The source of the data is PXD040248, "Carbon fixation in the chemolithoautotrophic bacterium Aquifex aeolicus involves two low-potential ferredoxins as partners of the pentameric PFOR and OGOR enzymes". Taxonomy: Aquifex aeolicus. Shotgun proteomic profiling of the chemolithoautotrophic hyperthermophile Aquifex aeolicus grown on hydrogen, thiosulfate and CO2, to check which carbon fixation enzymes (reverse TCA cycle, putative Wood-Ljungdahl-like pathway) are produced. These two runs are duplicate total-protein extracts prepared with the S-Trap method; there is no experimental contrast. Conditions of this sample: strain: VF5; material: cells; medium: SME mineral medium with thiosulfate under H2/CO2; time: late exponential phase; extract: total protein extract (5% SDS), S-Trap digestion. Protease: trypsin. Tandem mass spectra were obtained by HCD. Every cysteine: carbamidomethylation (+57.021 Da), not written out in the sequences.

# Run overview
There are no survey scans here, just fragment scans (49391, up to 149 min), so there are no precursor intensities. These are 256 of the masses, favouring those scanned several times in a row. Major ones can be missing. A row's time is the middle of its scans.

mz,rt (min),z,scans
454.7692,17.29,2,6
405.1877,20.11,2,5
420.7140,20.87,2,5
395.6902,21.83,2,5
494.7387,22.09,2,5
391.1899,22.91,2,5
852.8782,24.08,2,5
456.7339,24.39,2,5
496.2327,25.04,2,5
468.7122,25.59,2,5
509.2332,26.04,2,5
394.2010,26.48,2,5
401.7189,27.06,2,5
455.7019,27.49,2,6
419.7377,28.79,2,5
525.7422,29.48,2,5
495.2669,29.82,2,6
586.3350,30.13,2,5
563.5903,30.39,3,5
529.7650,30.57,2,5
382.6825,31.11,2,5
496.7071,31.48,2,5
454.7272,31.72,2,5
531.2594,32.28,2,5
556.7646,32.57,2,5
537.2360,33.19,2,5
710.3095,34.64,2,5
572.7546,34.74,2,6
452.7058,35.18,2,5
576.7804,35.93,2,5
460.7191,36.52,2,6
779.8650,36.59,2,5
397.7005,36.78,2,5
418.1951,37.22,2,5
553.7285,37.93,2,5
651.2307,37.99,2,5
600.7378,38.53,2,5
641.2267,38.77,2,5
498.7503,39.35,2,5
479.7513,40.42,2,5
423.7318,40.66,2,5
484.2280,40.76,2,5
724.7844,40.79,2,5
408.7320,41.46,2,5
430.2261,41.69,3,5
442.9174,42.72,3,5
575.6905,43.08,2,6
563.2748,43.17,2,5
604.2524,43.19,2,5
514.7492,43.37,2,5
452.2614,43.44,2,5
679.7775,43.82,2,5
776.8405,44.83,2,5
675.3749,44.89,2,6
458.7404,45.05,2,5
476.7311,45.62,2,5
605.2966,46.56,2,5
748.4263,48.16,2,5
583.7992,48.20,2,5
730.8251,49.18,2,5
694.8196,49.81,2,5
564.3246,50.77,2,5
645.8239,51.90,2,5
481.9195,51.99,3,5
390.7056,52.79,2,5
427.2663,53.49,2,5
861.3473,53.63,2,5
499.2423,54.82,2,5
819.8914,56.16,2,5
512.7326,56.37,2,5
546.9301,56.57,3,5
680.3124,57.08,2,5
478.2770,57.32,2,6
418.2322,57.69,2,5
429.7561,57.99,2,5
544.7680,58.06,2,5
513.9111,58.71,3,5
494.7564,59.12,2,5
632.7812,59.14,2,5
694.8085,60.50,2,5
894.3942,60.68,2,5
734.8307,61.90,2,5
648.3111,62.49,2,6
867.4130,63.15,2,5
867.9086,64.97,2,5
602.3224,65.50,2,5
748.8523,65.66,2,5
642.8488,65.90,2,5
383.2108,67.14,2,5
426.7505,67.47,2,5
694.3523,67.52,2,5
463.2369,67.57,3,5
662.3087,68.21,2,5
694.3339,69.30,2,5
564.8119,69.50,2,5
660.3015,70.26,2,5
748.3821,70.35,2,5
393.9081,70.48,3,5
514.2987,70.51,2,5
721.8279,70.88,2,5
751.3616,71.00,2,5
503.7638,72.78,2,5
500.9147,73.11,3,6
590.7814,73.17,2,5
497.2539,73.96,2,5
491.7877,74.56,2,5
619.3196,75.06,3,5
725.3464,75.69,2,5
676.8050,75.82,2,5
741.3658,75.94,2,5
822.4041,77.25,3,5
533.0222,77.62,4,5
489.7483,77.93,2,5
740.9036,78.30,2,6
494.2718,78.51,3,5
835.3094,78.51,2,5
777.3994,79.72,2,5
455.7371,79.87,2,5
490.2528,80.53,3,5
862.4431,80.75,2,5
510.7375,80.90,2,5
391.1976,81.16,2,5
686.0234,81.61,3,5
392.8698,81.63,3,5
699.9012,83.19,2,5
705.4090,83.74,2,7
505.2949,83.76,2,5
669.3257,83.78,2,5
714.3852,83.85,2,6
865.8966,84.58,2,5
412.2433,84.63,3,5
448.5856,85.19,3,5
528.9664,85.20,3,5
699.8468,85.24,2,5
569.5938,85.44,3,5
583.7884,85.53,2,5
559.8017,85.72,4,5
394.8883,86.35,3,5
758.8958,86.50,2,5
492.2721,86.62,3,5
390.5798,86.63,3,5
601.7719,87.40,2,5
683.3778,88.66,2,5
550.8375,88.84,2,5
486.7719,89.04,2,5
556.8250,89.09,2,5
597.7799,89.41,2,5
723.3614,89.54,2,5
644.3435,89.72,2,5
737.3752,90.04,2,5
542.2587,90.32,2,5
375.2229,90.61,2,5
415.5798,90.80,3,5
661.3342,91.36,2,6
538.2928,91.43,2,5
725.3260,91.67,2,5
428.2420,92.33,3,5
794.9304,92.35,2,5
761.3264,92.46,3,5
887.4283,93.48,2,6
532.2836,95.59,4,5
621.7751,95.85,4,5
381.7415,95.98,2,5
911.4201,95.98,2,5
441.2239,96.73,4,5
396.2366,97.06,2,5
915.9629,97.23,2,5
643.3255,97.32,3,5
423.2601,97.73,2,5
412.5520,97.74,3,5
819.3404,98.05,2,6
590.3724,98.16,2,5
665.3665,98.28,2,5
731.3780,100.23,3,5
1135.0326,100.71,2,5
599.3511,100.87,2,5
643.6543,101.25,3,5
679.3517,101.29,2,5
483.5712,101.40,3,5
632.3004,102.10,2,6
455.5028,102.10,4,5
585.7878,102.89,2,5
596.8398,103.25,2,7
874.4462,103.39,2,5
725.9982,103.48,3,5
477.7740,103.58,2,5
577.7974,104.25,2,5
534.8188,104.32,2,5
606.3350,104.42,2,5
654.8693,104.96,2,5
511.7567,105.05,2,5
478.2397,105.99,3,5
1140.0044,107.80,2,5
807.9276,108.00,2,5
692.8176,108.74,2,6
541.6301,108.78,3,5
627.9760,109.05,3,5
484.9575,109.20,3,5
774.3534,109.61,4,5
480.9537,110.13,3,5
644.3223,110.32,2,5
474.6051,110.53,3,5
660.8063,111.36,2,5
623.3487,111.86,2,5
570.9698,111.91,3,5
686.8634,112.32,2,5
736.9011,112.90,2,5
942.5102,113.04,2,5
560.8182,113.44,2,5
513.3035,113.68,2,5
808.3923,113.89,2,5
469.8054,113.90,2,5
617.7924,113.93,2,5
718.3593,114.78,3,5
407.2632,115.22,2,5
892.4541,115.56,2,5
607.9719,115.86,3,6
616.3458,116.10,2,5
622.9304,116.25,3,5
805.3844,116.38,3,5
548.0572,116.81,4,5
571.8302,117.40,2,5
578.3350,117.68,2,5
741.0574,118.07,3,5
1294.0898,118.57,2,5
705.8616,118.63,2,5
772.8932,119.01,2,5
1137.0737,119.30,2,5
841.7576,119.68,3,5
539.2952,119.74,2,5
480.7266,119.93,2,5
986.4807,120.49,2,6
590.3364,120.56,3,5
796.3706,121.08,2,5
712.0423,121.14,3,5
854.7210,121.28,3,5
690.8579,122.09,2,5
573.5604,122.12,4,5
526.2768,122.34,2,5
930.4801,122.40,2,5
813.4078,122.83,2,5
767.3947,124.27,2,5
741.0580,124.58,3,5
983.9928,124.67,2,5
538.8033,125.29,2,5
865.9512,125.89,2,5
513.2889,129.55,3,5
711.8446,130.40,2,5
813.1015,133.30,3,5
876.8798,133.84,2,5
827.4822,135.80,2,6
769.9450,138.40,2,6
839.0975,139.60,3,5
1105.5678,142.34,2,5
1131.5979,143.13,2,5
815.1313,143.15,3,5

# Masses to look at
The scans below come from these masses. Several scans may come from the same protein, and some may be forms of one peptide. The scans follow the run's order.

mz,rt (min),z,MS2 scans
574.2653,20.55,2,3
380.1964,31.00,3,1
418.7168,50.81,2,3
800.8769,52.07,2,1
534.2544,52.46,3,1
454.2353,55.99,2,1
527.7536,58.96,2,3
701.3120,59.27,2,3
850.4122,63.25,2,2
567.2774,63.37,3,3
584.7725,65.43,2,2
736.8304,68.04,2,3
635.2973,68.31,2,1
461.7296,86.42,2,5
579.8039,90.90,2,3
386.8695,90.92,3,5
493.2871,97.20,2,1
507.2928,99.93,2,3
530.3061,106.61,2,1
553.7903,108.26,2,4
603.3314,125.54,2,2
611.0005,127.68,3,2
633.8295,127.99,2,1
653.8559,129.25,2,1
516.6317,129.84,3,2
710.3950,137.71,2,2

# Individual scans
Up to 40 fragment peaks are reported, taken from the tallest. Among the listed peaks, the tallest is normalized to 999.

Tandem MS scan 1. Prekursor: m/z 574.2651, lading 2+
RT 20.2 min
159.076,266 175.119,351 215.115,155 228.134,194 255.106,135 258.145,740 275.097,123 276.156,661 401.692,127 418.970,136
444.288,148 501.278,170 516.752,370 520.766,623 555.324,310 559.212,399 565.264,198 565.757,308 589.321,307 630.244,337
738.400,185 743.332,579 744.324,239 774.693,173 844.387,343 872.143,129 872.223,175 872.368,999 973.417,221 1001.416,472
Possible identities:
  DRDGDALEEK	secure
Ion assignments:
| m/z | ion |
|---|---|
| 276.156 | y2 |
| 589.321 | y5 |
| 516.752 | y9^2 |
| 559.212 | b5 |
| 630.244 | b6 |
| 743.332 | b7 |
| 872.368 | b8 |
| 1001.416 | b9 |
| 258.145 | y2-H2O |
| 255.106 | b2-NH3 |
| 973.417 | a9 |
| 565.264 | p-H2O^2 |
| 565.757 | p-NH3^2 |

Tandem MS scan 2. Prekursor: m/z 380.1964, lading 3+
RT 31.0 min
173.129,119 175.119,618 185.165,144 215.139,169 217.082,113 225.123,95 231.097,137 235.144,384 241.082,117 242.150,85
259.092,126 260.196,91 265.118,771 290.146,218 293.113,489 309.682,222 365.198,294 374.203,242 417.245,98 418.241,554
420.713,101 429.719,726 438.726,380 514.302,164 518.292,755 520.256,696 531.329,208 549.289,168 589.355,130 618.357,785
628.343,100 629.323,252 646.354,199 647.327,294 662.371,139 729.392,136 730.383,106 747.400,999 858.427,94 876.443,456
Possible identities:
  VYEESIKDR	secure
Ion assignments:
| m/z | ion |
|---|---|
| 175.119 | y1 |
| 290.146 | y2 |
| 418.241 | y3 |
| 531.329 | y4 |
| 618.357 | y5 |
| 309.682 | y5^2 |
| 747.400 | y6 |
| 374.203 | y6^2 |
| 876.443 | y7 |
| 438.726 | y7^2 |
| 520.256 | y8^2 |
| 514.302 | y4-NH3 |
| 729.392 | y6-H2O |
| 365.198 | y6-H2O^2 |
| 858.427 | y7-H2O |
| 429.719 | y7-H2O^2 |
| 235.144 | a2 |
| 217.082 | internal ES |
| 231.097 | internal EE-CO |
| 241.082 | internal EE-H2O |
| 259.092 | internal EE |
| 265.118 | internal YE-CO |
| 293.113 | internal YE |

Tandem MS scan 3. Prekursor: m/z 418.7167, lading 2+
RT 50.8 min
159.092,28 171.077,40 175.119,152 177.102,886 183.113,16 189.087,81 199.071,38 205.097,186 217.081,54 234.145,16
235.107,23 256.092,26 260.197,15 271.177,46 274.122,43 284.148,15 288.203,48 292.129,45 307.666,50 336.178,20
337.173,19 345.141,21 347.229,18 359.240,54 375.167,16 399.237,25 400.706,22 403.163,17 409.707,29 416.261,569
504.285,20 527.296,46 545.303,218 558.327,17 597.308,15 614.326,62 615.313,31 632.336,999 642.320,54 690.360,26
Possible identities:
  GFSEGALR	secure
Ion assignments:
| m/z | ion |
|---|---|
| 175.119 | y1 |
| 288.203 | y2 |
| 359.240 | y3 |
| 416.261 | y4 |
| 545.303 | y5 |
| 632.336 | y6 |
| 205.097 | b2 |
| 292.129 | b3 |
| 271.177 | y2-NH3 |
| 399.237 | y4-NH3 |
| 527.296 | y5-H2O |
| 614.326 | y6-H2O |
| 615.313 | y6-NH3 |
| 307.666 | y6-H2O^2 |
| 274.122 | b3-H2O |
| 403.163 | b4-H2O |
| 177.102 | a2 |
| 409.707 | p-H2O^2 |
| 189.087 | internal SE-CO |
| 199.071 | internal SE-H2O |
| 217.081 | internal SE |
| 235.107 | internal FS |
| 345.141 | internal SEGA |

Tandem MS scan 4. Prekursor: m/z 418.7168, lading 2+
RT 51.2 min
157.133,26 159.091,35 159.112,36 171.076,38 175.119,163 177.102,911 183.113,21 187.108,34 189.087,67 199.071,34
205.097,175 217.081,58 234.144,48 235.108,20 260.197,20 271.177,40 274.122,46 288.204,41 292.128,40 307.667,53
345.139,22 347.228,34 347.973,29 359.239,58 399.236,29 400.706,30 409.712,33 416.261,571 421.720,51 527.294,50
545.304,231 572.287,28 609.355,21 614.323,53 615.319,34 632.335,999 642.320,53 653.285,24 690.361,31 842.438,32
Same precursor as scan 3 and at about the same time. The peaks in common include that scan's b2, b3, y1, y2, y3, y4, y5 and y6.
Possible identities:
  GFSEGALR	secure
Ion assignments:
| m/z | ion |
|---|---|
| 175.119 | y1 |
| 288.204 | y2 |
| 359.239 | y3 |
| 416.261 | y4 |
| 545.304 | y5 |
| 632.335 | y6 |
| 205.097 | b2 |
| 292.128 | b3 |
| 271.177 | y2-NH3 |
| 399.236 | y4-NH3 |
| 527.294 | y5-H2O |
| 614.323 | y6-H2O |
| 307.667 | y6-H2O^2 |
| 177.102 | a2 |
| 409.712 | p-H2O^2 |
| 189.087 | internal SE-CO |
| 199.071 | internal SE-H2O |
| 217.081 | internal SE |
| 235.108 | internal FS |
| 345.139 | internal SEGA |

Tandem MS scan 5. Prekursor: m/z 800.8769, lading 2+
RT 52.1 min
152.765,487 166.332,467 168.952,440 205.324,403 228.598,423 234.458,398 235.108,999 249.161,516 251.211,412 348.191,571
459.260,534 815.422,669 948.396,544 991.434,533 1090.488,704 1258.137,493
Possible identities:
  AYIYVDENDNEKK	favoured
Ion assignments:
| m/z | ion |
|---|---|
| 991.434 | y8 |
| 1090.488 | y9 |
| 235.108 | b2 |
| 348.191 | b3 |

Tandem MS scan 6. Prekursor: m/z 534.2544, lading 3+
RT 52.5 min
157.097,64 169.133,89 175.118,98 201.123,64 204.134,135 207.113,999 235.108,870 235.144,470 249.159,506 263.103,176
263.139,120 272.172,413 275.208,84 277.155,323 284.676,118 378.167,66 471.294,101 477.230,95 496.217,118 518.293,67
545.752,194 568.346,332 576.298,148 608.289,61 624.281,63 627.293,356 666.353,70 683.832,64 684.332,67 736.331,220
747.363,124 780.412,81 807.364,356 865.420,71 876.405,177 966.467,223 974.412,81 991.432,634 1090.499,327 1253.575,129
Possible identities:
  AYIYVDENDNEKK	secure
Ion assignments:
| m/z | ion |
|---|---|
| 275.208 | y2 |
| 518.293 | y4 |
| 747.363 | y6 |
| 876.405 | y7 |
| 991.432 | y8 |
| 496.217 | y8^2 |
| 1090.499 | y9 |
| 545.752 | y9^2 |
| 1253.575 | y10 |
| 683.832 | y11^2 |
| 235.108 | b2 |
| 974.412 | y8-NH3 |
| 207.113 | a2 |
| 235.144 | internal YV-CO |
| 249.159 | internal YI-CO |
| 263.139 | internal YV |
| 277.155 | internal YI |
| 378.167 | internal YVD |
| 684.332 | y11^2 iso1 |

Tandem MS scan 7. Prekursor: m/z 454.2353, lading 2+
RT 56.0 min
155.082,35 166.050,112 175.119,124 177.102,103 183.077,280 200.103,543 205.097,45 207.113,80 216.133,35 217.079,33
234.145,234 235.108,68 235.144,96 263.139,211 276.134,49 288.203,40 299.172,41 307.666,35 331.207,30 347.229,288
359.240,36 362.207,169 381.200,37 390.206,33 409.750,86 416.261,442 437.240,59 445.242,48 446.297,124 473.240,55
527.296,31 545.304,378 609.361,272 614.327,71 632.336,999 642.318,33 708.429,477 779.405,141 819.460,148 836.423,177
Relative to scan 4, the neutral mass is about 71.04 Da heavier. Shared peaks include scan 4's y1, y2, y3, y4, y5 and y6. Shifted by that mass: that scan's b2 to 276.134 (b3 here).
Possible identities:
  AGFSEGALR	secure
Ion assignments:
| m/z | ion |
|---|---|
| 175.119 | y1 |
| 288.203 | y2 |
| 359.240 | y3 |
| 416.261 | y4 |
| 545.304 | y5 |
| 632.336 | y6 |
| 779.405 | y7 |
| 390.206 | y7^2 |
| 836.423 | y8 |
| 276.134 | b3 |
| 527.296 | y5-H2O |
| 614.327 | y6-H2O |
| 307.666 | y6-H2O^2 |
| 381.200 | y7-H2O^2 |
| 177.102 | internal GF-CO |
| 205.097 | internal GF |
| 207.113 | internal FS-CO |
| 235.108 | internal FS |

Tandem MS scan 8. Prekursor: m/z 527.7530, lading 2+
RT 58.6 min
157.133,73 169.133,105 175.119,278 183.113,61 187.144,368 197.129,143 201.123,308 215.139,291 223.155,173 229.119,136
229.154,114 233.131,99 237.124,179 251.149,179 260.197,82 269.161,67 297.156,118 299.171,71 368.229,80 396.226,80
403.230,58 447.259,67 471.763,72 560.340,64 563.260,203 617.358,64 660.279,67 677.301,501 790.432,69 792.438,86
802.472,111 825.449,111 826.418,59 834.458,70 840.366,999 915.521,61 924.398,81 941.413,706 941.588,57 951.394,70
Possible identities:
  ITYNCLDR	secure
Ion assignments:
| m/z | ion |
|---|---|
| 175.119 | y1 |
| 403.230 | y3 |
| 563.260 | y4 |
| 677.301 | y5 |
| 840.366 | y6 |
| 941.413 | y7 |
| 215.139 | b2 |
| 660.279 | y5-NH3 |
| 197.129 | b2-H2O |
| 187.144 | a2 |
| 201.123 | internal LD-CO |
| 229.119 | internal LD |

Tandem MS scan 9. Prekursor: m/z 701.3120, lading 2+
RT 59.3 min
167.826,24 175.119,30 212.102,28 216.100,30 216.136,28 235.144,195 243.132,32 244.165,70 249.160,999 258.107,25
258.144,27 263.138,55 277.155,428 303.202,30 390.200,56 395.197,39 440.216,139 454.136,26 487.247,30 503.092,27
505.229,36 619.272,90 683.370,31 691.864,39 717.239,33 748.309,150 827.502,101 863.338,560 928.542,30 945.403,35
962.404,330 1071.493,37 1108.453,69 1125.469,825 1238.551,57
Possible identities:
  YIYVDENDNEK	secure
Ion assignments:
| m/z | ion |
|---|---|
| 390.200 | y3 |
| 505.229 | y4 |
| 619.272 | y5 |
| 748.309 | y6 |
| 863.338 | y7 |
| 962.404 | y8 |
| 1125.469 | y9 |
| 1238.551 | y10 |
| 277.155 | b2 |
| 440.216 | b3 |
| 258.144 | y2-H2O |
| 1108.453 | b9-H2O |
| 249.160 | a2 |
| 235.144 | internal YV-CO |
| 263.138 | internal YV |

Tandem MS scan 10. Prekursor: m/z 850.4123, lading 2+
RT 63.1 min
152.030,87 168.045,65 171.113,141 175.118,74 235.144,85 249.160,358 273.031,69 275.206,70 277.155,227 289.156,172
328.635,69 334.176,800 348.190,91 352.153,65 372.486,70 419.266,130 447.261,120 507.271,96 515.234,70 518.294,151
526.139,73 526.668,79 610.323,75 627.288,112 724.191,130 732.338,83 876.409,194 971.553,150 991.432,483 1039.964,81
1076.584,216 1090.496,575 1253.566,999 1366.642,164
Compared with scan 6, the neutral mass is about 99.07 Da heavier. Recurring here: scan 6's y2, y4, y7, y8, y9 and y10. Shifted by that mass: scan 6's b2 to 334.176 (b3 here).
Possible identities:
  VAYIYVDENDNEKK	secure
Ion assignments:
| m/z | ion |
|---|---|
| 275.206 | y2 |
| 518.294 | y4 |
| 876.409 | y7 |
| 991.432 | y8 |
| 1090.496 | y9 |
| 1253.566 | y10 |
| 627.288 | y10^2 |
| 1366.642 | y11 |
| 171.113 | b2 |
| 334.176 | b3 |
| 447.261 | b4 |
| 610.323 | b5 |
| 419.266 | a4 |
| 249.160 | internal YI-CO |
| 277.155 | internal YI |
| 348.190 | internal AYI |

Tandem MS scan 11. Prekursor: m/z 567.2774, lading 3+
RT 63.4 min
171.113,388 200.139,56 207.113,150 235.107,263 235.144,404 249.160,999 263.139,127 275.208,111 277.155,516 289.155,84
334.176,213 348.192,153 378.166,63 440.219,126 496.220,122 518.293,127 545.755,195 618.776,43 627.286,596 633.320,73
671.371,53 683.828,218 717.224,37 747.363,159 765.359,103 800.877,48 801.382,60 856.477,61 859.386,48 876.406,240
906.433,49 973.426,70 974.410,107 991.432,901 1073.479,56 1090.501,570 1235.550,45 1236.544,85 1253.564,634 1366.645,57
The same neutral mass as scan 10, in a different charge state and at about the same time. Shared peaks include scan 10's y2, y4, y7, y8, y9, y10, y10^2 and y11.
Possible identities:
  VAYIYVDENDNEKK	secure
Ion assignments:
| m/z | ion |
|---|---|
| 275.208 | y2 |
| 518.293 | y4 |
| 633.320 | y5 |
| 747.363 | y6 |
| 876.406 | y7 |
| 991.432 | y8 |
| 496.220 | y8^2 |
| 1090.501 | y9 |
| 545.755 | y9^2 |
| 1253.564 | y10 |
| 627.286 | y10^2 |
| 1366.645 | y11 |
| 683.828 | y11^2 |
| 765.359 | y12^2 |
| 800.877 | y13^2 |
| 171.113 | b2 |
| 334.176 | b3 |
| 859.386 | y7-NH3 |
| 973.426 | y8-H2O |
| 974.410 | y8-NH3 |
| 1073.479 | y9-NH3 |
| 1235.550 | y10-H2O |
| 1236.544 | y10-NH3 |
| 618.776 | y10-NH3^2 |
| 207.113 | internal AY-CO |
| 235.107 | internal AY |
| 235.144 | internal YV-CO |
| 249.160 | internal YI-CO |
| 263.139 | internal YV |
| 277.155 | internal YI |
| 348.192 | internal AYI |
| 378.166 | internal YVD |
| 440.219 | internal YIY |
| 801.382 | y13^2 iso1 |

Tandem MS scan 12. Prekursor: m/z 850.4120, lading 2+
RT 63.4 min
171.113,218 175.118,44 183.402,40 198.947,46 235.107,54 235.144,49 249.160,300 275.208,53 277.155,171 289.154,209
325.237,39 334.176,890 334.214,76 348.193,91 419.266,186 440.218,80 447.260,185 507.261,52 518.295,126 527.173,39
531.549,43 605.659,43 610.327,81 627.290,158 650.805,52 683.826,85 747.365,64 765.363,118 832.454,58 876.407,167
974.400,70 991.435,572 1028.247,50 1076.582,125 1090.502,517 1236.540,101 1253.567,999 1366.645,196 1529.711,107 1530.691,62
The same precursor as scan 10 and at about the same time. Shared peaks include that scan's y2, y4, y7, y8, y9, y10, y10^2 and y11.
Possible identities:
  VAYIYVDENDNEKK	secure
Ion assignments:
| m/z | ion |
|---|---|
| 275.208 | y2 |
| 518.295 | y4 |
| 747.365 | y6 |
| 876.407 | y7 |
| 991.435 | y8 |
| 1090.502 | y9 |
| 1253.567 | y10 |
| 627.290 | y10^2 |
| 1366.645 | y11 |
| 683.826 | y11^2 |
| 1529.711 | y12 |
| 765.363 | y12^2 |
| 171.113 | b2 |
| 334.176 | b3 |
| 447.260 | b4 |
| 610.327 | b5 |
| 974.400 | y8-NH3 |
| 1236.540 | y10-NH3 |
| 419.266 | a4 |
| 235.107 | internal AY |
| 249.160 | internal YI-CO |
| 277.155 | internal YI |
| 348.193 | internal AYI |
| 440.218 | internal YIY |

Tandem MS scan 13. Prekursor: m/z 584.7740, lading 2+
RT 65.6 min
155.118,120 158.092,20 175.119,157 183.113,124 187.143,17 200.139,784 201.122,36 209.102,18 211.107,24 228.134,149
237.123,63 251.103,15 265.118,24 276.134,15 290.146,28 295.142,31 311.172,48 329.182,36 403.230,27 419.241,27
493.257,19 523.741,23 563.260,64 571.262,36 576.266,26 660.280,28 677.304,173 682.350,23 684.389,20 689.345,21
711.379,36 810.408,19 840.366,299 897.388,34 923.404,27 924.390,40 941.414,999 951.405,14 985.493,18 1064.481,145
Against scan 8, this peptide measures about 114.04 Da heavier. Shared peaks include scan 8's y1, y3, y4, y5, y6 and y7. Moved by the same mass: scan 8's b2 to 329.182 (b3 here).
Possible identities:
  NITYNCLDR	secure
Ion assignments:
| m/z | ion |
|---|---|
| 175.119 | y1 |
| 290.146 | y2 |
| 403.230 | y3 |
| 563.260 | y4 |
| 677.304 | y5 |
| 840.366 | y6 |
| 941.414 | y7 |
| 228.134 | b2 |
| 329.182 | b3 |
| 158.092 | y1-NH3 |
| 660.280 | y5-NH3 |
| 923.404 | y7-H2O |
| 924.390 | y7-NH3 |
| 211.107 | b2-NH3 |
| 311.172 | b3-H2O |
| 200.139 | a2 |
| 576.266 | p-NH3^2 |
| 237.123 | internal TY-CO |
| 265.118 | internal TY |

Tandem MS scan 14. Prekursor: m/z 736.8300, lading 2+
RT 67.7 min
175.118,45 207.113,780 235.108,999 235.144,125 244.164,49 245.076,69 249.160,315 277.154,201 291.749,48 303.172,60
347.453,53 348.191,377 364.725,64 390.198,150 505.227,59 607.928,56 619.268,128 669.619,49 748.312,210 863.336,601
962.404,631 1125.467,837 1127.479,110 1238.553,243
Relative to scan 9, this peptide measures about 71.04 Da heavier. Recurring here: scan 9's y3, y4, y5, y6, y7, y8, y9 and y10. Shifted by that mass: that scan's b2 to 348.191 (b3 here).
Possible identities:
  AYIYVDENDNEK	secure
Ion assignments:
| m/z | ion |
|---|---|
| 390.198 | y3 |
| 505.227 | y4 |
| 619.268 | y5 |
| 748.312 | y6 |
| 863.336 | y7 |
| 962.404 | y8 |
| 1125.467 | y9 |
| 1238.553 | y10 |
| 235.108 | b2 |
| 348.191 | b3 |
| 207.113 | a2 |
| 245.076 | internal DE |
| 249.160 | internal YI-CO |
| 277.154 | internal YI |

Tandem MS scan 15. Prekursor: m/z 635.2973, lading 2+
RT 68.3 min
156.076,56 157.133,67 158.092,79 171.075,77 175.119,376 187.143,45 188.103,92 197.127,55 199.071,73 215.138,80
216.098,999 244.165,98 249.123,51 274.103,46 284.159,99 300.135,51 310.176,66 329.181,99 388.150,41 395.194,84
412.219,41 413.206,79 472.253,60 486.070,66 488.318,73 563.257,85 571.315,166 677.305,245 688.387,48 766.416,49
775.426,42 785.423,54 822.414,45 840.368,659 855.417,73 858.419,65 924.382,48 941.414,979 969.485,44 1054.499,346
Relative to scan 13, the neutral mass is about 101.05 Da heavier. Shared peaks include that scan's y1, y4, y5, y6 and y7. Moved by the same mass: that scan's b2 to 329.181 (b3 here).
Possible identities:
  TNITYNCLDR	secure
Ion assignments:
| m/z | ion |
|---|---|
| 175.119 | y1 |
| 563.257 | y4 |
| 677.305 | y5 |
| 840.368 | y6 |
| 941.414 | y7 |
| 1054.499 | y8 |
| 216.098 | b2 |
| 329.181 | b3 |
| 158.092 | y1-NH3 |
| 924.382 | y7-NH3 |
| 199.071 | b2-NH3 |
| 412.219 | b4-H2O |
| 413.206 | b4-NH3 |
| 188.103 | a2 |
| 187.143 | internal IT-CO |
| 197.127 | internal IT-H2O |
| 215.138 | internal IT |

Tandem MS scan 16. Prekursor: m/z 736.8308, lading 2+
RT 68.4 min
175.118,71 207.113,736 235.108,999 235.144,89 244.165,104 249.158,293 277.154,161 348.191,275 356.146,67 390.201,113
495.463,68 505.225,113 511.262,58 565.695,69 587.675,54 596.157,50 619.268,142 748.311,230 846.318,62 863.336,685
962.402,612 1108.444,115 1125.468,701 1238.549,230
Same precursor as scan 14. Shared peaks include scan 14's y3, y4, y5, y6, y7, y8, y9 and y10.
Possible identities:
  AYIYVDENDNEK	secure
Ion assignments:
| m/z | ion |
|---|---|
| 390.201 | y3 |
| 505.225 | y4 |
| 619.268 | y5 |
| 748.311 | y6 |
| 863.336 | y7 |
| 962.402 | y8 |
| 1125.468 | y9 |
| 1238.549 | y10 |
| 235.108 | b2 |
| 348.191 | b3 |
| 846.318 | y7-NH3 |
| 1108.444 | y9-NH3 |
| 207.113 | a2 |
| 249.158 | internal YI-CO |
| 277.154 | internal YI |

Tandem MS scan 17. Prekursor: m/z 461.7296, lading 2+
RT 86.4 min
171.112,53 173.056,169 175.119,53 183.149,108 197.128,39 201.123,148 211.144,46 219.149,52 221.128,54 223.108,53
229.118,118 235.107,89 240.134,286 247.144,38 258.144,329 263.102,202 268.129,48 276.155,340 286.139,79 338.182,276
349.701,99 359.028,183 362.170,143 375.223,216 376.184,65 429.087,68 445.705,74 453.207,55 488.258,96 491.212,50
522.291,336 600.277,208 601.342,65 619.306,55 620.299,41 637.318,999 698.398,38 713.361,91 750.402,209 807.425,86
Possible identities:
  DGLDFVEK	secure
Ion assignments:
| m/z | ion |
|---|---|
| 276.155 | y2 |
| 375.223 | y3 |
| 522.291 | y4 |
| 637.318 | y5 |
| 750.402 | y6 |
| 807.425 | y7 |
| 173.056 | b2 |
| 286.139 | b3 |
| 619.306 | y5-H2O |
| 268.129 | b3-H2O |
| 258.144 | a3 |
| 171.112 | internal GL |
| 201.123 | internal LD-CO |
| 219.149 | internal FV-CO |
| 229.118 | internal LD |
| 235.107 | internal DF-CO |
| 247.144 | internal FV |
| 263.102 | internal DF |
| 362.170 | internal DFV |
| 376.184 | internal LDF |
| 491.212 | internal DFVE |

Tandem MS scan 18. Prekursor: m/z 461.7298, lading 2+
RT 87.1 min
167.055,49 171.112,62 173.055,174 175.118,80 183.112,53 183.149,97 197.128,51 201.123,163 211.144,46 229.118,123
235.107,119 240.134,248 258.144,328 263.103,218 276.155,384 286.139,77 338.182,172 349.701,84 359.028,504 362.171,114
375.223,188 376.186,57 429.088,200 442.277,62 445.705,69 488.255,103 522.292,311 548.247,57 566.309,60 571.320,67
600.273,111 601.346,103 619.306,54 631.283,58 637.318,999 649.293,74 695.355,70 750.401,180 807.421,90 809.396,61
Same precursor as scan 17. The peaks in common include that scan's b2, b3, y2, y3, y4, y5, y6 and y7.
Possible identities:
  DGLDFVEK	secure
Ion assignments:
| m/z | ion |
|---|---|
| 276.155 | y2 |
| 375.223 | y3 |
| 522.292 | y4 |
| 637.318 | y5 |
| 750.401 | y6 |
| 807.421 | y7 |
| 173.055 | b2 |
| 286.139 | b3 |
| 619.306 | y5-H2O |
| 258.144 | a3 |
| 171.112 | internal GL |
| 201.123 | internal LD-CO |
| 229.118 | internal LD |
| 235.107 | internal DF-CO |
| 263.103 | internal DF |
| 362.171 | internal DFV |
| 376.186 | internal LDF |

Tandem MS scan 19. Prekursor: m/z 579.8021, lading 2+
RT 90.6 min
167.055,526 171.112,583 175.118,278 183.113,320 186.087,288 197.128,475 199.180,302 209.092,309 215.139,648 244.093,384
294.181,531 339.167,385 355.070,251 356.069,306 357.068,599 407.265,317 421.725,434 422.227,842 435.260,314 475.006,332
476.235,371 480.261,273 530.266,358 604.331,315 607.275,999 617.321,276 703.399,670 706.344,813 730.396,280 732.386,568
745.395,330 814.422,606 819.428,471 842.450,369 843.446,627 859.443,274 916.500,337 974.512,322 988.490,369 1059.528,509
Possible identities:
  VAEELHWFK	secure
Ion assignments:
| m/z | ion |
|---|---|
| 294.181 | y2 |
| 480.261 | y3 |
| 617.321 | y4 |
| 730.396 | y5 |
| 859.443 | y6 |
| 988.490 | y7 |
| 1059.528 | y8 |
| 530.266 | y8^2 |
| 171.112 | b2 |

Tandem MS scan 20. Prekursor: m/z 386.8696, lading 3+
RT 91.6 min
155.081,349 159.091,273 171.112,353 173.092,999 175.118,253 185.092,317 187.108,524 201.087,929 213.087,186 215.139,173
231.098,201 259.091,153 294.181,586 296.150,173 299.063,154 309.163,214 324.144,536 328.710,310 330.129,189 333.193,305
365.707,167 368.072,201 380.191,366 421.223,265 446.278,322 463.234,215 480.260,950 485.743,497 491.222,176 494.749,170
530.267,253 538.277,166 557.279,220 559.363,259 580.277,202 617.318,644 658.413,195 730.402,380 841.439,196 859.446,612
The same neutral mass as scan 19, in a different charge state. Shared peaks include that scan's b2, y2, y3, y4, y5, y6 and y8^2.
Possible identities:
  VAEELHWFK	secure
Ion assignments:
| m/z | ion |
|---|---|
| 294.181 | y2 |
| 480.260 | y3 |
| 617.318 | y4 |
| 309.163 | y4^2 |
| 730.402 | y5 |
| 365.707 | y5^2 |
| 859.446 | y6 |
| 494.749 | y7^2 |
| 530.267 | y8^2 |
| 171.112 | b2 |
| 463.234 | y3-NH3 |
| 841.439 | y6-H2O |
| 421.223 | y6-H2O^2 |
| 485.743 | y7-H2O^2 |
| 173.092 | internal AE-CO |
| 201.087 | internal AE |
| 231.098 | internal EE-CO |
| 259.091 | internal EE |
| 296.150 | internal HW-CO |
| 324.144 | internal HW |
| 330.129 | internal AEE |
| 380.191 | internal ELH |
| 159.091 | immonium W |

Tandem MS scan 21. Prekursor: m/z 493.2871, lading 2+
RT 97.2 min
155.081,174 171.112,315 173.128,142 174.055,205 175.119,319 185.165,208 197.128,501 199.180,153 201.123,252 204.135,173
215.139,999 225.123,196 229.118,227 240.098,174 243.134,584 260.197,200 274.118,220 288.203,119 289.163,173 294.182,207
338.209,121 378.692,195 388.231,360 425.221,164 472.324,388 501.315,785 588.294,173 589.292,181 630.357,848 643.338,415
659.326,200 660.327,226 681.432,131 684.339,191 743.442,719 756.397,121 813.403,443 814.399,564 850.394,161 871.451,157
Possible identities:
  ELLELVNR	secure
Ion assignments:
| m/z | ion |
|---|---|
| 175.119 | y1 |
| 289.163 | y2 |
| 388.231 | y3 |
| 501.315 | y4 |
| 630.357 | y5 |
| 743.442 | y6 |
| 243.134 | b2 |
| 225.123 | b2-H2O |
| 338.209 | b3-H2O |
| 215.139 | a2 |

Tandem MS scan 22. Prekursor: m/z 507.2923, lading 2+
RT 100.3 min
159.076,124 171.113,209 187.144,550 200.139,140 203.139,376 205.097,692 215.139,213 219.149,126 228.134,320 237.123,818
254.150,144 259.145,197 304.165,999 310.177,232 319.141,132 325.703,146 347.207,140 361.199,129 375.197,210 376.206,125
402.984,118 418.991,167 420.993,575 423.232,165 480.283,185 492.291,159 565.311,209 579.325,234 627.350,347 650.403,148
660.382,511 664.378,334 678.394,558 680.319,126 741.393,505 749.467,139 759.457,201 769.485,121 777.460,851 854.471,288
Possible identities:
  IGAIHSVVFA	secure
Ion assignments:
| m/z | ion |
|---|---|
| 237.123 | y2 |
| 171.113 | b2 |
| 492.291 | b5 |
| 579.325 | b6 |
| 678.394 | b7 |
| 777.460 | b8 |
| 660.382 | b7-H2O |
| 759.457 | b8-H2O |
| 749.467 | a8 |
| 423.232 | internal HSVV |

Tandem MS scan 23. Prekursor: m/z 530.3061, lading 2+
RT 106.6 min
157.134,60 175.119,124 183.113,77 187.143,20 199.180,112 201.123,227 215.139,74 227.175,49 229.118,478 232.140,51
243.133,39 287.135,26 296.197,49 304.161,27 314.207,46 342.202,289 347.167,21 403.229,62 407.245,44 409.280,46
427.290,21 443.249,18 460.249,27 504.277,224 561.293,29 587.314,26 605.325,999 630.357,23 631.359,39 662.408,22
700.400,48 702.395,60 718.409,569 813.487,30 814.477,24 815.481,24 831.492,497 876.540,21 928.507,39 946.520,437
Possible identities:
  IDLLTTVER	secure
Ion assignments:
| m/z | ion |
|---|---|
| 175.119 | y1 |
| 304.161 | y2 |
| 403.229 | y3 |
| 504.277 | y4 |
| 605.325 | y5 |
| 718.409 | y6 |
| 831.492 | y7 |
| 946.520 | y8 |
| 229.118 | b2 |
| 342.202 | b3 |
| 287.135 | y2-NH3 |
| 587.314 | y5-H2O |
| 700.400 | y6-H2O |
| 813.487 | y7-H2O |
| 407.245 | y7-H2O^2 |
| 928.507 | y8-H2O |
| 201.123 | a2 |
| 314.207 | a3 |
| 187.143 | internal LT-CO |
| 199.180 | internal LL-CO |
| 215.139 | internal LT |
| 227.175 | internal LL |
| 443.249 | internal DLLT |

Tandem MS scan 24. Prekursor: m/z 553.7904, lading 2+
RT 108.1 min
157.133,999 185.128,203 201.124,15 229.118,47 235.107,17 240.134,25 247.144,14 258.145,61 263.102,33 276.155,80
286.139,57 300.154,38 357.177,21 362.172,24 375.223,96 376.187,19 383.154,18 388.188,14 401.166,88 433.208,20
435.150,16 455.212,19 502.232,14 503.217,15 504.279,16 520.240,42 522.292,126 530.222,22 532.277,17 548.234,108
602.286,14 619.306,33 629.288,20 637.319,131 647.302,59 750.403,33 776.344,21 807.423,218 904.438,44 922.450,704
Compared with scan 18, this peptide measures about 184.12 Da heavier. Shared peaks include scan 18's y2, y3, y4, y5, y6 and y7. Moved by the same mass: scan 18's b2 to 357.177 (b4 here).
Possible identities:
  AIDGLDFVEK	secure
Ion assignments:
| m/z | ion |
|---|---|
| 276.155 | y2 |
| 375.223 | y3 |
| 522.292 | y4 |
| 637.319 | y5 |
| 750.403 | y6 |
| 807.423 | y7 |
| 922.450 | y8 |
| 185.128 | b2 |
| 300.154 | b3 |
| 357.177 | b4 |
| 258.145 | y2-H2O |
| 504.279 | y4-H2O |
| 619.306 | y5-H2O |
| 904.438 | y8-H2O |
| 157.133 | a2 |
| 201.124 | internal ID-CO |
| 229.118 | internal ID |
| 235.107 | internal DF-CO |
| 247.144 | internal FV |
| 263.102 | internal DF |
| 286.139 | internal IDG |
| 362.172 | internal DFV |
| 376.187 | internal LDF |
| 401.166 | internal DGLD |
| 433.208 | internal GLDF |

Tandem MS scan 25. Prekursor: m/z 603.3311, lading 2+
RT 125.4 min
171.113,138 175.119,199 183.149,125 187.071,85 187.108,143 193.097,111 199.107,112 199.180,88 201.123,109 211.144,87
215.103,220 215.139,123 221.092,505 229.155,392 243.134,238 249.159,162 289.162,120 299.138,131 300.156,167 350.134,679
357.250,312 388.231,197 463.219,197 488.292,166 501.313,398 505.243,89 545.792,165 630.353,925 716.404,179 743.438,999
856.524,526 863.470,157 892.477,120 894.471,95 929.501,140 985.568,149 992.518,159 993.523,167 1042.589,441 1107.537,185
Compared with scan 21, the neutral mass is about 220.09 Da heavier. Recurring here: that scan's y1, y2, y3, y4, y5 and y6. Moved by the same mass: that scan's b2 to 463.219 (b4 here).
Possible identities:
  YGELLELVNR	secure
Ion assignments:
| m/z | ion |
|---|---|
| 175.119 | y1 |
| 289.162 | y2 |
| 388.231 | y3 |
| 501.313 | y4 |
| 630.353 | y5 |
| 743.438 | y6 |
| 856.524 | y7 |
| 985.568 | y8 |
| 1042.589 | y9 |
| 221.092 | b2 |
| 350.134 | b3 |
| 463.219 | b4 |
| 193.097 | a2 |
| 187.071 | internal GE |
| 215.139 | internal EL-CO |
| 243.134 | internal EL |
| 300.156 | internal GEL |

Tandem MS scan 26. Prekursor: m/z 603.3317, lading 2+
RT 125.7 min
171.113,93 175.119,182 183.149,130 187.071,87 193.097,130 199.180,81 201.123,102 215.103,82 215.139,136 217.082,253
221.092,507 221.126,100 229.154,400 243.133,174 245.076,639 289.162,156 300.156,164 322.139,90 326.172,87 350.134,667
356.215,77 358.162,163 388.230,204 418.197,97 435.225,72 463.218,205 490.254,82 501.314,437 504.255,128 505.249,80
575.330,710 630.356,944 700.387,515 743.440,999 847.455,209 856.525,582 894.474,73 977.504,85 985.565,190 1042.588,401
Same precursor as scan 25 and at about the same time. Shared peaks include scan 25's y2, y3, y4, y5, y6, y7, y8 and y9.
Possible identities:
  YGELLELVNR	secure
Ion assignments:
| m/z | ion |
|---|---|
| 175.119 | y1 |
| 289.162 | y2 |
| 388.230 | y3 |
| 501.314 | y4 |
| 630.356 | y5 |
| 743.440 | y6 |
| 856.525 | y7 |
| 985.565 | y8 |
| 1042.588 | y9 |
| 221.092 | b2 |
| 350.134 | b3 |
| 463.218 | b4 |
| 193.097 | a2 |
| 322.139 | a3 |
| 435.225 | a4 |
| 187.071 | internal GE |
| 215.139 | internal EL-CO |
| 243.133 | internal EL |
| 300.156 | internal GEL |
| 356.215 | internal ELL |

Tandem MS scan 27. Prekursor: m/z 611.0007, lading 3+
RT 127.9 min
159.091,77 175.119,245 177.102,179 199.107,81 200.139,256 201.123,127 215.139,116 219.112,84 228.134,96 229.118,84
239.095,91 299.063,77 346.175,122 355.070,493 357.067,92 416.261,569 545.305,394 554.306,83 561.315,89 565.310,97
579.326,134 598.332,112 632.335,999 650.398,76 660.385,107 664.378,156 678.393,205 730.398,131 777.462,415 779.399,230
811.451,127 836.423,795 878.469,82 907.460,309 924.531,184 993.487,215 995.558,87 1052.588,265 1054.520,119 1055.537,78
Against scan 22, this peptide measures about 817.41 Da heavier. Recurring here: that scan's b6, b7 and b8. Moved by the same mass: that scan's y2 to 1054.520 (y10 here).
Possible identities:
  IGAIHSVVFAGFSEGALR	secure
Ion assignments:
| m/z | ion |
|---|---|
| 175.119 | y1 |
| 416.261 | y4 |
| 545.305 | y5 |
| 632.335 | y6 |
| 779.399 | y7 |
| 836.423 | y8 |
| 907.460 | y9 |
| 1054.520 | y10 |
| 579.326 | b6 |
| 678.393 | b7 |
| 777.462 | b8 |
| 924.531 | b9 |
| 995.558 | b10 |
| 1052.588 | b11 |
| 561.315 | b6-H2O |
| 660.385 | b7-H2O |
| 650.398 | a7 |
| 219.112 | internal FA |

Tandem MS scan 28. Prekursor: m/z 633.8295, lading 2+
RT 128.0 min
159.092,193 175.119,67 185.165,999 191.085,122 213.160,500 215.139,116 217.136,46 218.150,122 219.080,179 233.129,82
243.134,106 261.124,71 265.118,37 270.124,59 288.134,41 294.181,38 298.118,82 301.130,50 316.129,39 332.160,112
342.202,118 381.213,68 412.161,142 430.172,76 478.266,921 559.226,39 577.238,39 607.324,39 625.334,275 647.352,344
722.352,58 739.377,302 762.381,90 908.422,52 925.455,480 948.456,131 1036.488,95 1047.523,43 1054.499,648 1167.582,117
Possible identities:
  VLEWNFPYAK	secure
Ion assignments:
| m/z | ion |
|---|---|
| 218.150 | y2 |
| 381.213 | y3 |
| 478.266 | y4 |
| 625.334 | y5 |
| 739.377 | y6 |
| 925.455 | y7 |
| 1054.499 | y8 |
| 1167.582 | y9 |
| 213.160 | b2 |
| 342.202 | b3 |
| 722.352 | y6-NH3 |
| 908.422 | y7-NH3 |
| 1036.488 | y8-H2O |
| 185.165 | a2 |
| 215.139 | internal LE-CO |
| 233.129 | internal PY-CO |
| 243.134 | internal LE |
| 261.124 | internal PY |
| 288.134 | internal EW-CO |
| 298.118 | internal EW-H2O |
| 301.130 | internal WN |
| 316.129 | internal EW |
| 332.160 | internal PYA |
| 412.161 | internal EWN-H2O |
| 430.172 | internal EWN |
| 577.238 | internal EWNF |
| 159.092 | immonium W |

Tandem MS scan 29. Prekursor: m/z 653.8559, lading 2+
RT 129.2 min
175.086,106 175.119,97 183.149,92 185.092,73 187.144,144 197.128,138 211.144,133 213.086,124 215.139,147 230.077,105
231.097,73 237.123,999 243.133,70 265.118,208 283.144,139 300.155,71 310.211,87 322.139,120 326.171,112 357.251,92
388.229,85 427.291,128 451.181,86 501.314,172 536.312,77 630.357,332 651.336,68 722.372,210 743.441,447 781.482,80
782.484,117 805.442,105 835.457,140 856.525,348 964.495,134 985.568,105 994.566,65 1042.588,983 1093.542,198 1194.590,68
Relative to scan 26, this peptide measures about 101.05 Da heavier. Shared peaks include that scan's y1, y3, y4, y5, y6, y7, y8 and y9. Shifted by that mass: that scan's b2 to 322.139 (b3 here), b3 to 451.181 (b4 here).
Possible identities:
  TYGELLELVNR	secure
Ion assignments:
| m/z | ion |
|---|---|
| 175.119 | y1 |
| 388.229 | y3 |
| 501.314 | y4 |
| 630.357 | y5 |
| 743.441 | y6 |
| 856.525 | y7 |
| 985.568 | y8 |
| 1042.588 | y9 |
| 265.118 | b2 |
| 322.139 | b3 |
| 451.181 | b4 |
| 237.123 | a2 |
| 215.139 | internal EL-CO |
| 243.133 | internal EL |
| 300.155 | internal GEL |

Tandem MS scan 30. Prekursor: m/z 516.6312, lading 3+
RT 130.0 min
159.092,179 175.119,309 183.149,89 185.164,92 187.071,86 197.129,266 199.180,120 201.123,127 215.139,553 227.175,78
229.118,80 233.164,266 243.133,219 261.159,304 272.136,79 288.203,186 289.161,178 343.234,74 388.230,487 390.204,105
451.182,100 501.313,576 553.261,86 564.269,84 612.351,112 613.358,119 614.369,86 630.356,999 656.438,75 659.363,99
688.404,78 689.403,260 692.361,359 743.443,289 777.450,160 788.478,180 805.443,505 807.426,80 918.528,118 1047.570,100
Against scan 29, the neutral mass is about 241.17 Da heavier. Recurring here: that scan's y1, y3, y4, y5 and y6. Shifted by that mass: scan 29's b4 to 692.361 (b6 here).
Possible identities:
  KITYGELLELVNR	secure
Ion assignments:
| m/z | ion |
|---|---|
| 175.119 | y1 |
| 289.161 | y2 |
| 388.230 | y3 |
| 501.313 | y4 |
| 630.356 | y5 |
| 743.443 | y6 |
| 343.234 | b3 |
| 692.361 | b6 |
| 805.443 | b7 |
| 918.528 | b8 |
| 1047.570 | b9 |
| 272.136 | y2-NH3 |
| 612.351 | y5-H2O |
| 777.450 | a7 |
| 187.071 | internal GE |
| 197.129 | internal IT-H2O |
| 199.180 | internal LL-CO |
| 215.139 | internal IT |
| 227.175 | internal LL |
| 243.133 | internal EL |
| 451.182 | internal TYGE |

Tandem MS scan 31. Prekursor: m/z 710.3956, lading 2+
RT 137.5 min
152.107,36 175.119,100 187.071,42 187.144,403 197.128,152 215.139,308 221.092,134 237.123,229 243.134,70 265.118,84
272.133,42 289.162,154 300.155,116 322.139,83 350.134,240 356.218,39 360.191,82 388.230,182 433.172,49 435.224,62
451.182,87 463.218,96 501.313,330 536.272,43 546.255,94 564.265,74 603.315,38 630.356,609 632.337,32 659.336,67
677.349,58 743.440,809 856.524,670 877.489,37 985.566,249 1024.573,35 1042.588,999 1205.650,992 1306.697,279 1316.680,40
Compared with scan 29, this peptide measures about 113.08 Da heavier. Recurring here: scan 29's y1, y3, y4, y5, y6, y7, y8 and y9. Shifted by that mass: that scan's b3 to 435.224 (b4 here), b4 to 564.265 (b5 here).
Possible identities:
  ITYGELLELVNR	secure
Ion assignments:
| m/z | ion |
|---|---|
| 175.119 | y1 |
| 289.162 | y2 |
| 388.230 | y3 |
| 501.313 | y4 |
| 630.356 | y5 |
| 743.440 | y6 |
| 856.524 | y7 |
| 985.566 | y8 |
| 1042.588 | y9 |
| 1205.650 | y10 |
| 1306.697 | y11 |
| 215.139 | b2 |
| 435.224 | b4 |
| 564.265 | b5 |
| 677.349 | b6 |
| 272.133 | y2-NH3 |
| 1024.573 | y9-H2O |
| 197.128 | b2-H2O |
| 360.191 | b3-H2O |
| 546.255 | b5-H2O |
| 659.336 | b6-H2O |
| 187.144 | a2 |
| 536.272 | a5 |
| 187.071 | internal GE |
| 221.092 | internal YG |
| 237.123 | internal TY-CO |
| 243.134 | internal EL |
| 265.118 | internal TY |
| 300.155 | internal GEL |
| 322.139 | internal TYG |
| 350.134 | internal YGE |
| 356.218 | internal ELL |
| 451.182 | internal TYGE |
| 463.218 | internal YGEL |

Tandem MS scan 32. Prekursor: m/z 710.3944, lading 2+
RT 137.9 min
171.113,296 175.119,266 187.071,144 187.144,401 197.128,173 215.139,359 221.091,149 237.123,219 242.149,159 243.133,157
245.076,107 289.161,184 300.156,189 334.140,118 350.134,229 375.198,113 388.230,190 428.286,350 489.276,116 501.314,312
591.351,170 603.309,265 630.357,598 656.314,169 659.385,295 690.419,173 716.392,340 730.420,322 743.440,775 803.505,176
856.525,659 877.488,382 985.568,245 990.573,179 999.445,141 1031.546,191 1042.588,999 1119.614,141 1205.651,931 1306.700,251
The same precursor as scan 31 and at about the same time. Recurring here: that scan's y4, y5, y6, y7, y8, y9, y10 and y11.
Possible identities:
  ITYGELLELVNR	secure
Ion assignments:
| m/z | ion |
|---|---|
| 175.119 | y1 |
| 289.161 | y2 |
| 388.230 | y3 |
| 501.314 | y4 |
| 630.357 | y5 |
| 743.440 | y6 |
| 856.525 | y7 |
| 985.568 | y8 |
| 1042.588 | y9 |
| 1205.651 | y10 |
| 1306.700 | y11 |
| 215.139 | b2 |
| 197.128 | b2-H2O |
| 187.144 | a2 |
| 221.091 | internal YG |
| 243.133 | internal EL |
| 350.134 | internal YGE |
Probable second peptide in the scan: EGIELFAGLGSAVR, charge 2, m/z 709.89; its peaks: b2 187.071, b3 300.156, y5 489.276, y7 659.385, y8 730.420, y9 877.488, y10 990.573, y11 1119.614

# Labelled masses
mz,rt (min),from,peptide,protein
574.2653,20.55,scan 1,DRDGDALEEK,acs
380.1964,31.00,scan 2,VYEESIKDR,acs
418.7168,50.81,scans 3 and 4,GFSEGALR,acs
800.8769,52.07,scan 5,AYIYVDENDNEKK (uncertain),"acs, if the peptide is right"
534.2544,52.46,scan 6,AYIYVDENDNEKK,acs
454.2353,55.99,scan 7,AGFSEGALR,acs
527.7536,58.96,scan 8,ITYNCLDR,acs
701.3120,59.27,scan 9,YIYVDENDNEK,acs
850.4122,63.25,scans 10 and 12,VAYIYVDENDNEKK,acs
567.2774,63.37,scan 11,VAYIYVDENDNEKK,acs
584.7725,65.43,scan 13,NITYNCLDR,acs
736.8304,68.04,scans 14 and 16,AYIYVDENDNEK,acs
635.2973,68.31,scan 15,TNITYNCLDR,acs
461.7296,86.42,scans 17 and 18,DGLDFVEK,acs
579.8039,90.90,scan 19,VAEELHWFK,acs
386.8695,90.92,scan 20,VAEELHWFK,acs
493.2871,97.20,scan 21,ELLELVNR,acs
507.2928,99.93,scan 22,IGAIHSVVFA,acs
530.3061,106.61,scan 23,IDLLTTVER,acs
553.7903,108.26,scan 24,AIDGLDFVEK,acs
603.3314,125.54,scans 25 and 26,YGELLELVNR,acs
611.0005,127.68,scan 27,IGAIHSVVFAGFSEGALR,acs
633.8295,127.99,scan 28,VLEWNFPYAK,acs
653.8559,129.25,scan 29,TYGELLELVNR,acs
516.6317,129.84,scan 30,KITYGELLELVNR,acs
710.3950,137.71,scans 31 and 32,ITYGELLELVNR,acs

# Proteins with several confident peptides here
- Scans 1, 2, 3, 4, 6, 7, 8, 9, 10, 11, 12, 13, 14, 15, 16, 17, 18, 19, 20, 21, 22, 23, 24, 25, 26, 27, 28, 29, 30, 31 and 32: 23 peptides of Propionate--CoA ligase (acs, O67872). These scans cover residues 34-42, 49-57, 62-71, 78-87, 97-122, 158-175, 199-217 and 222-231 of its 510 residues. Scan 5 may belong here too.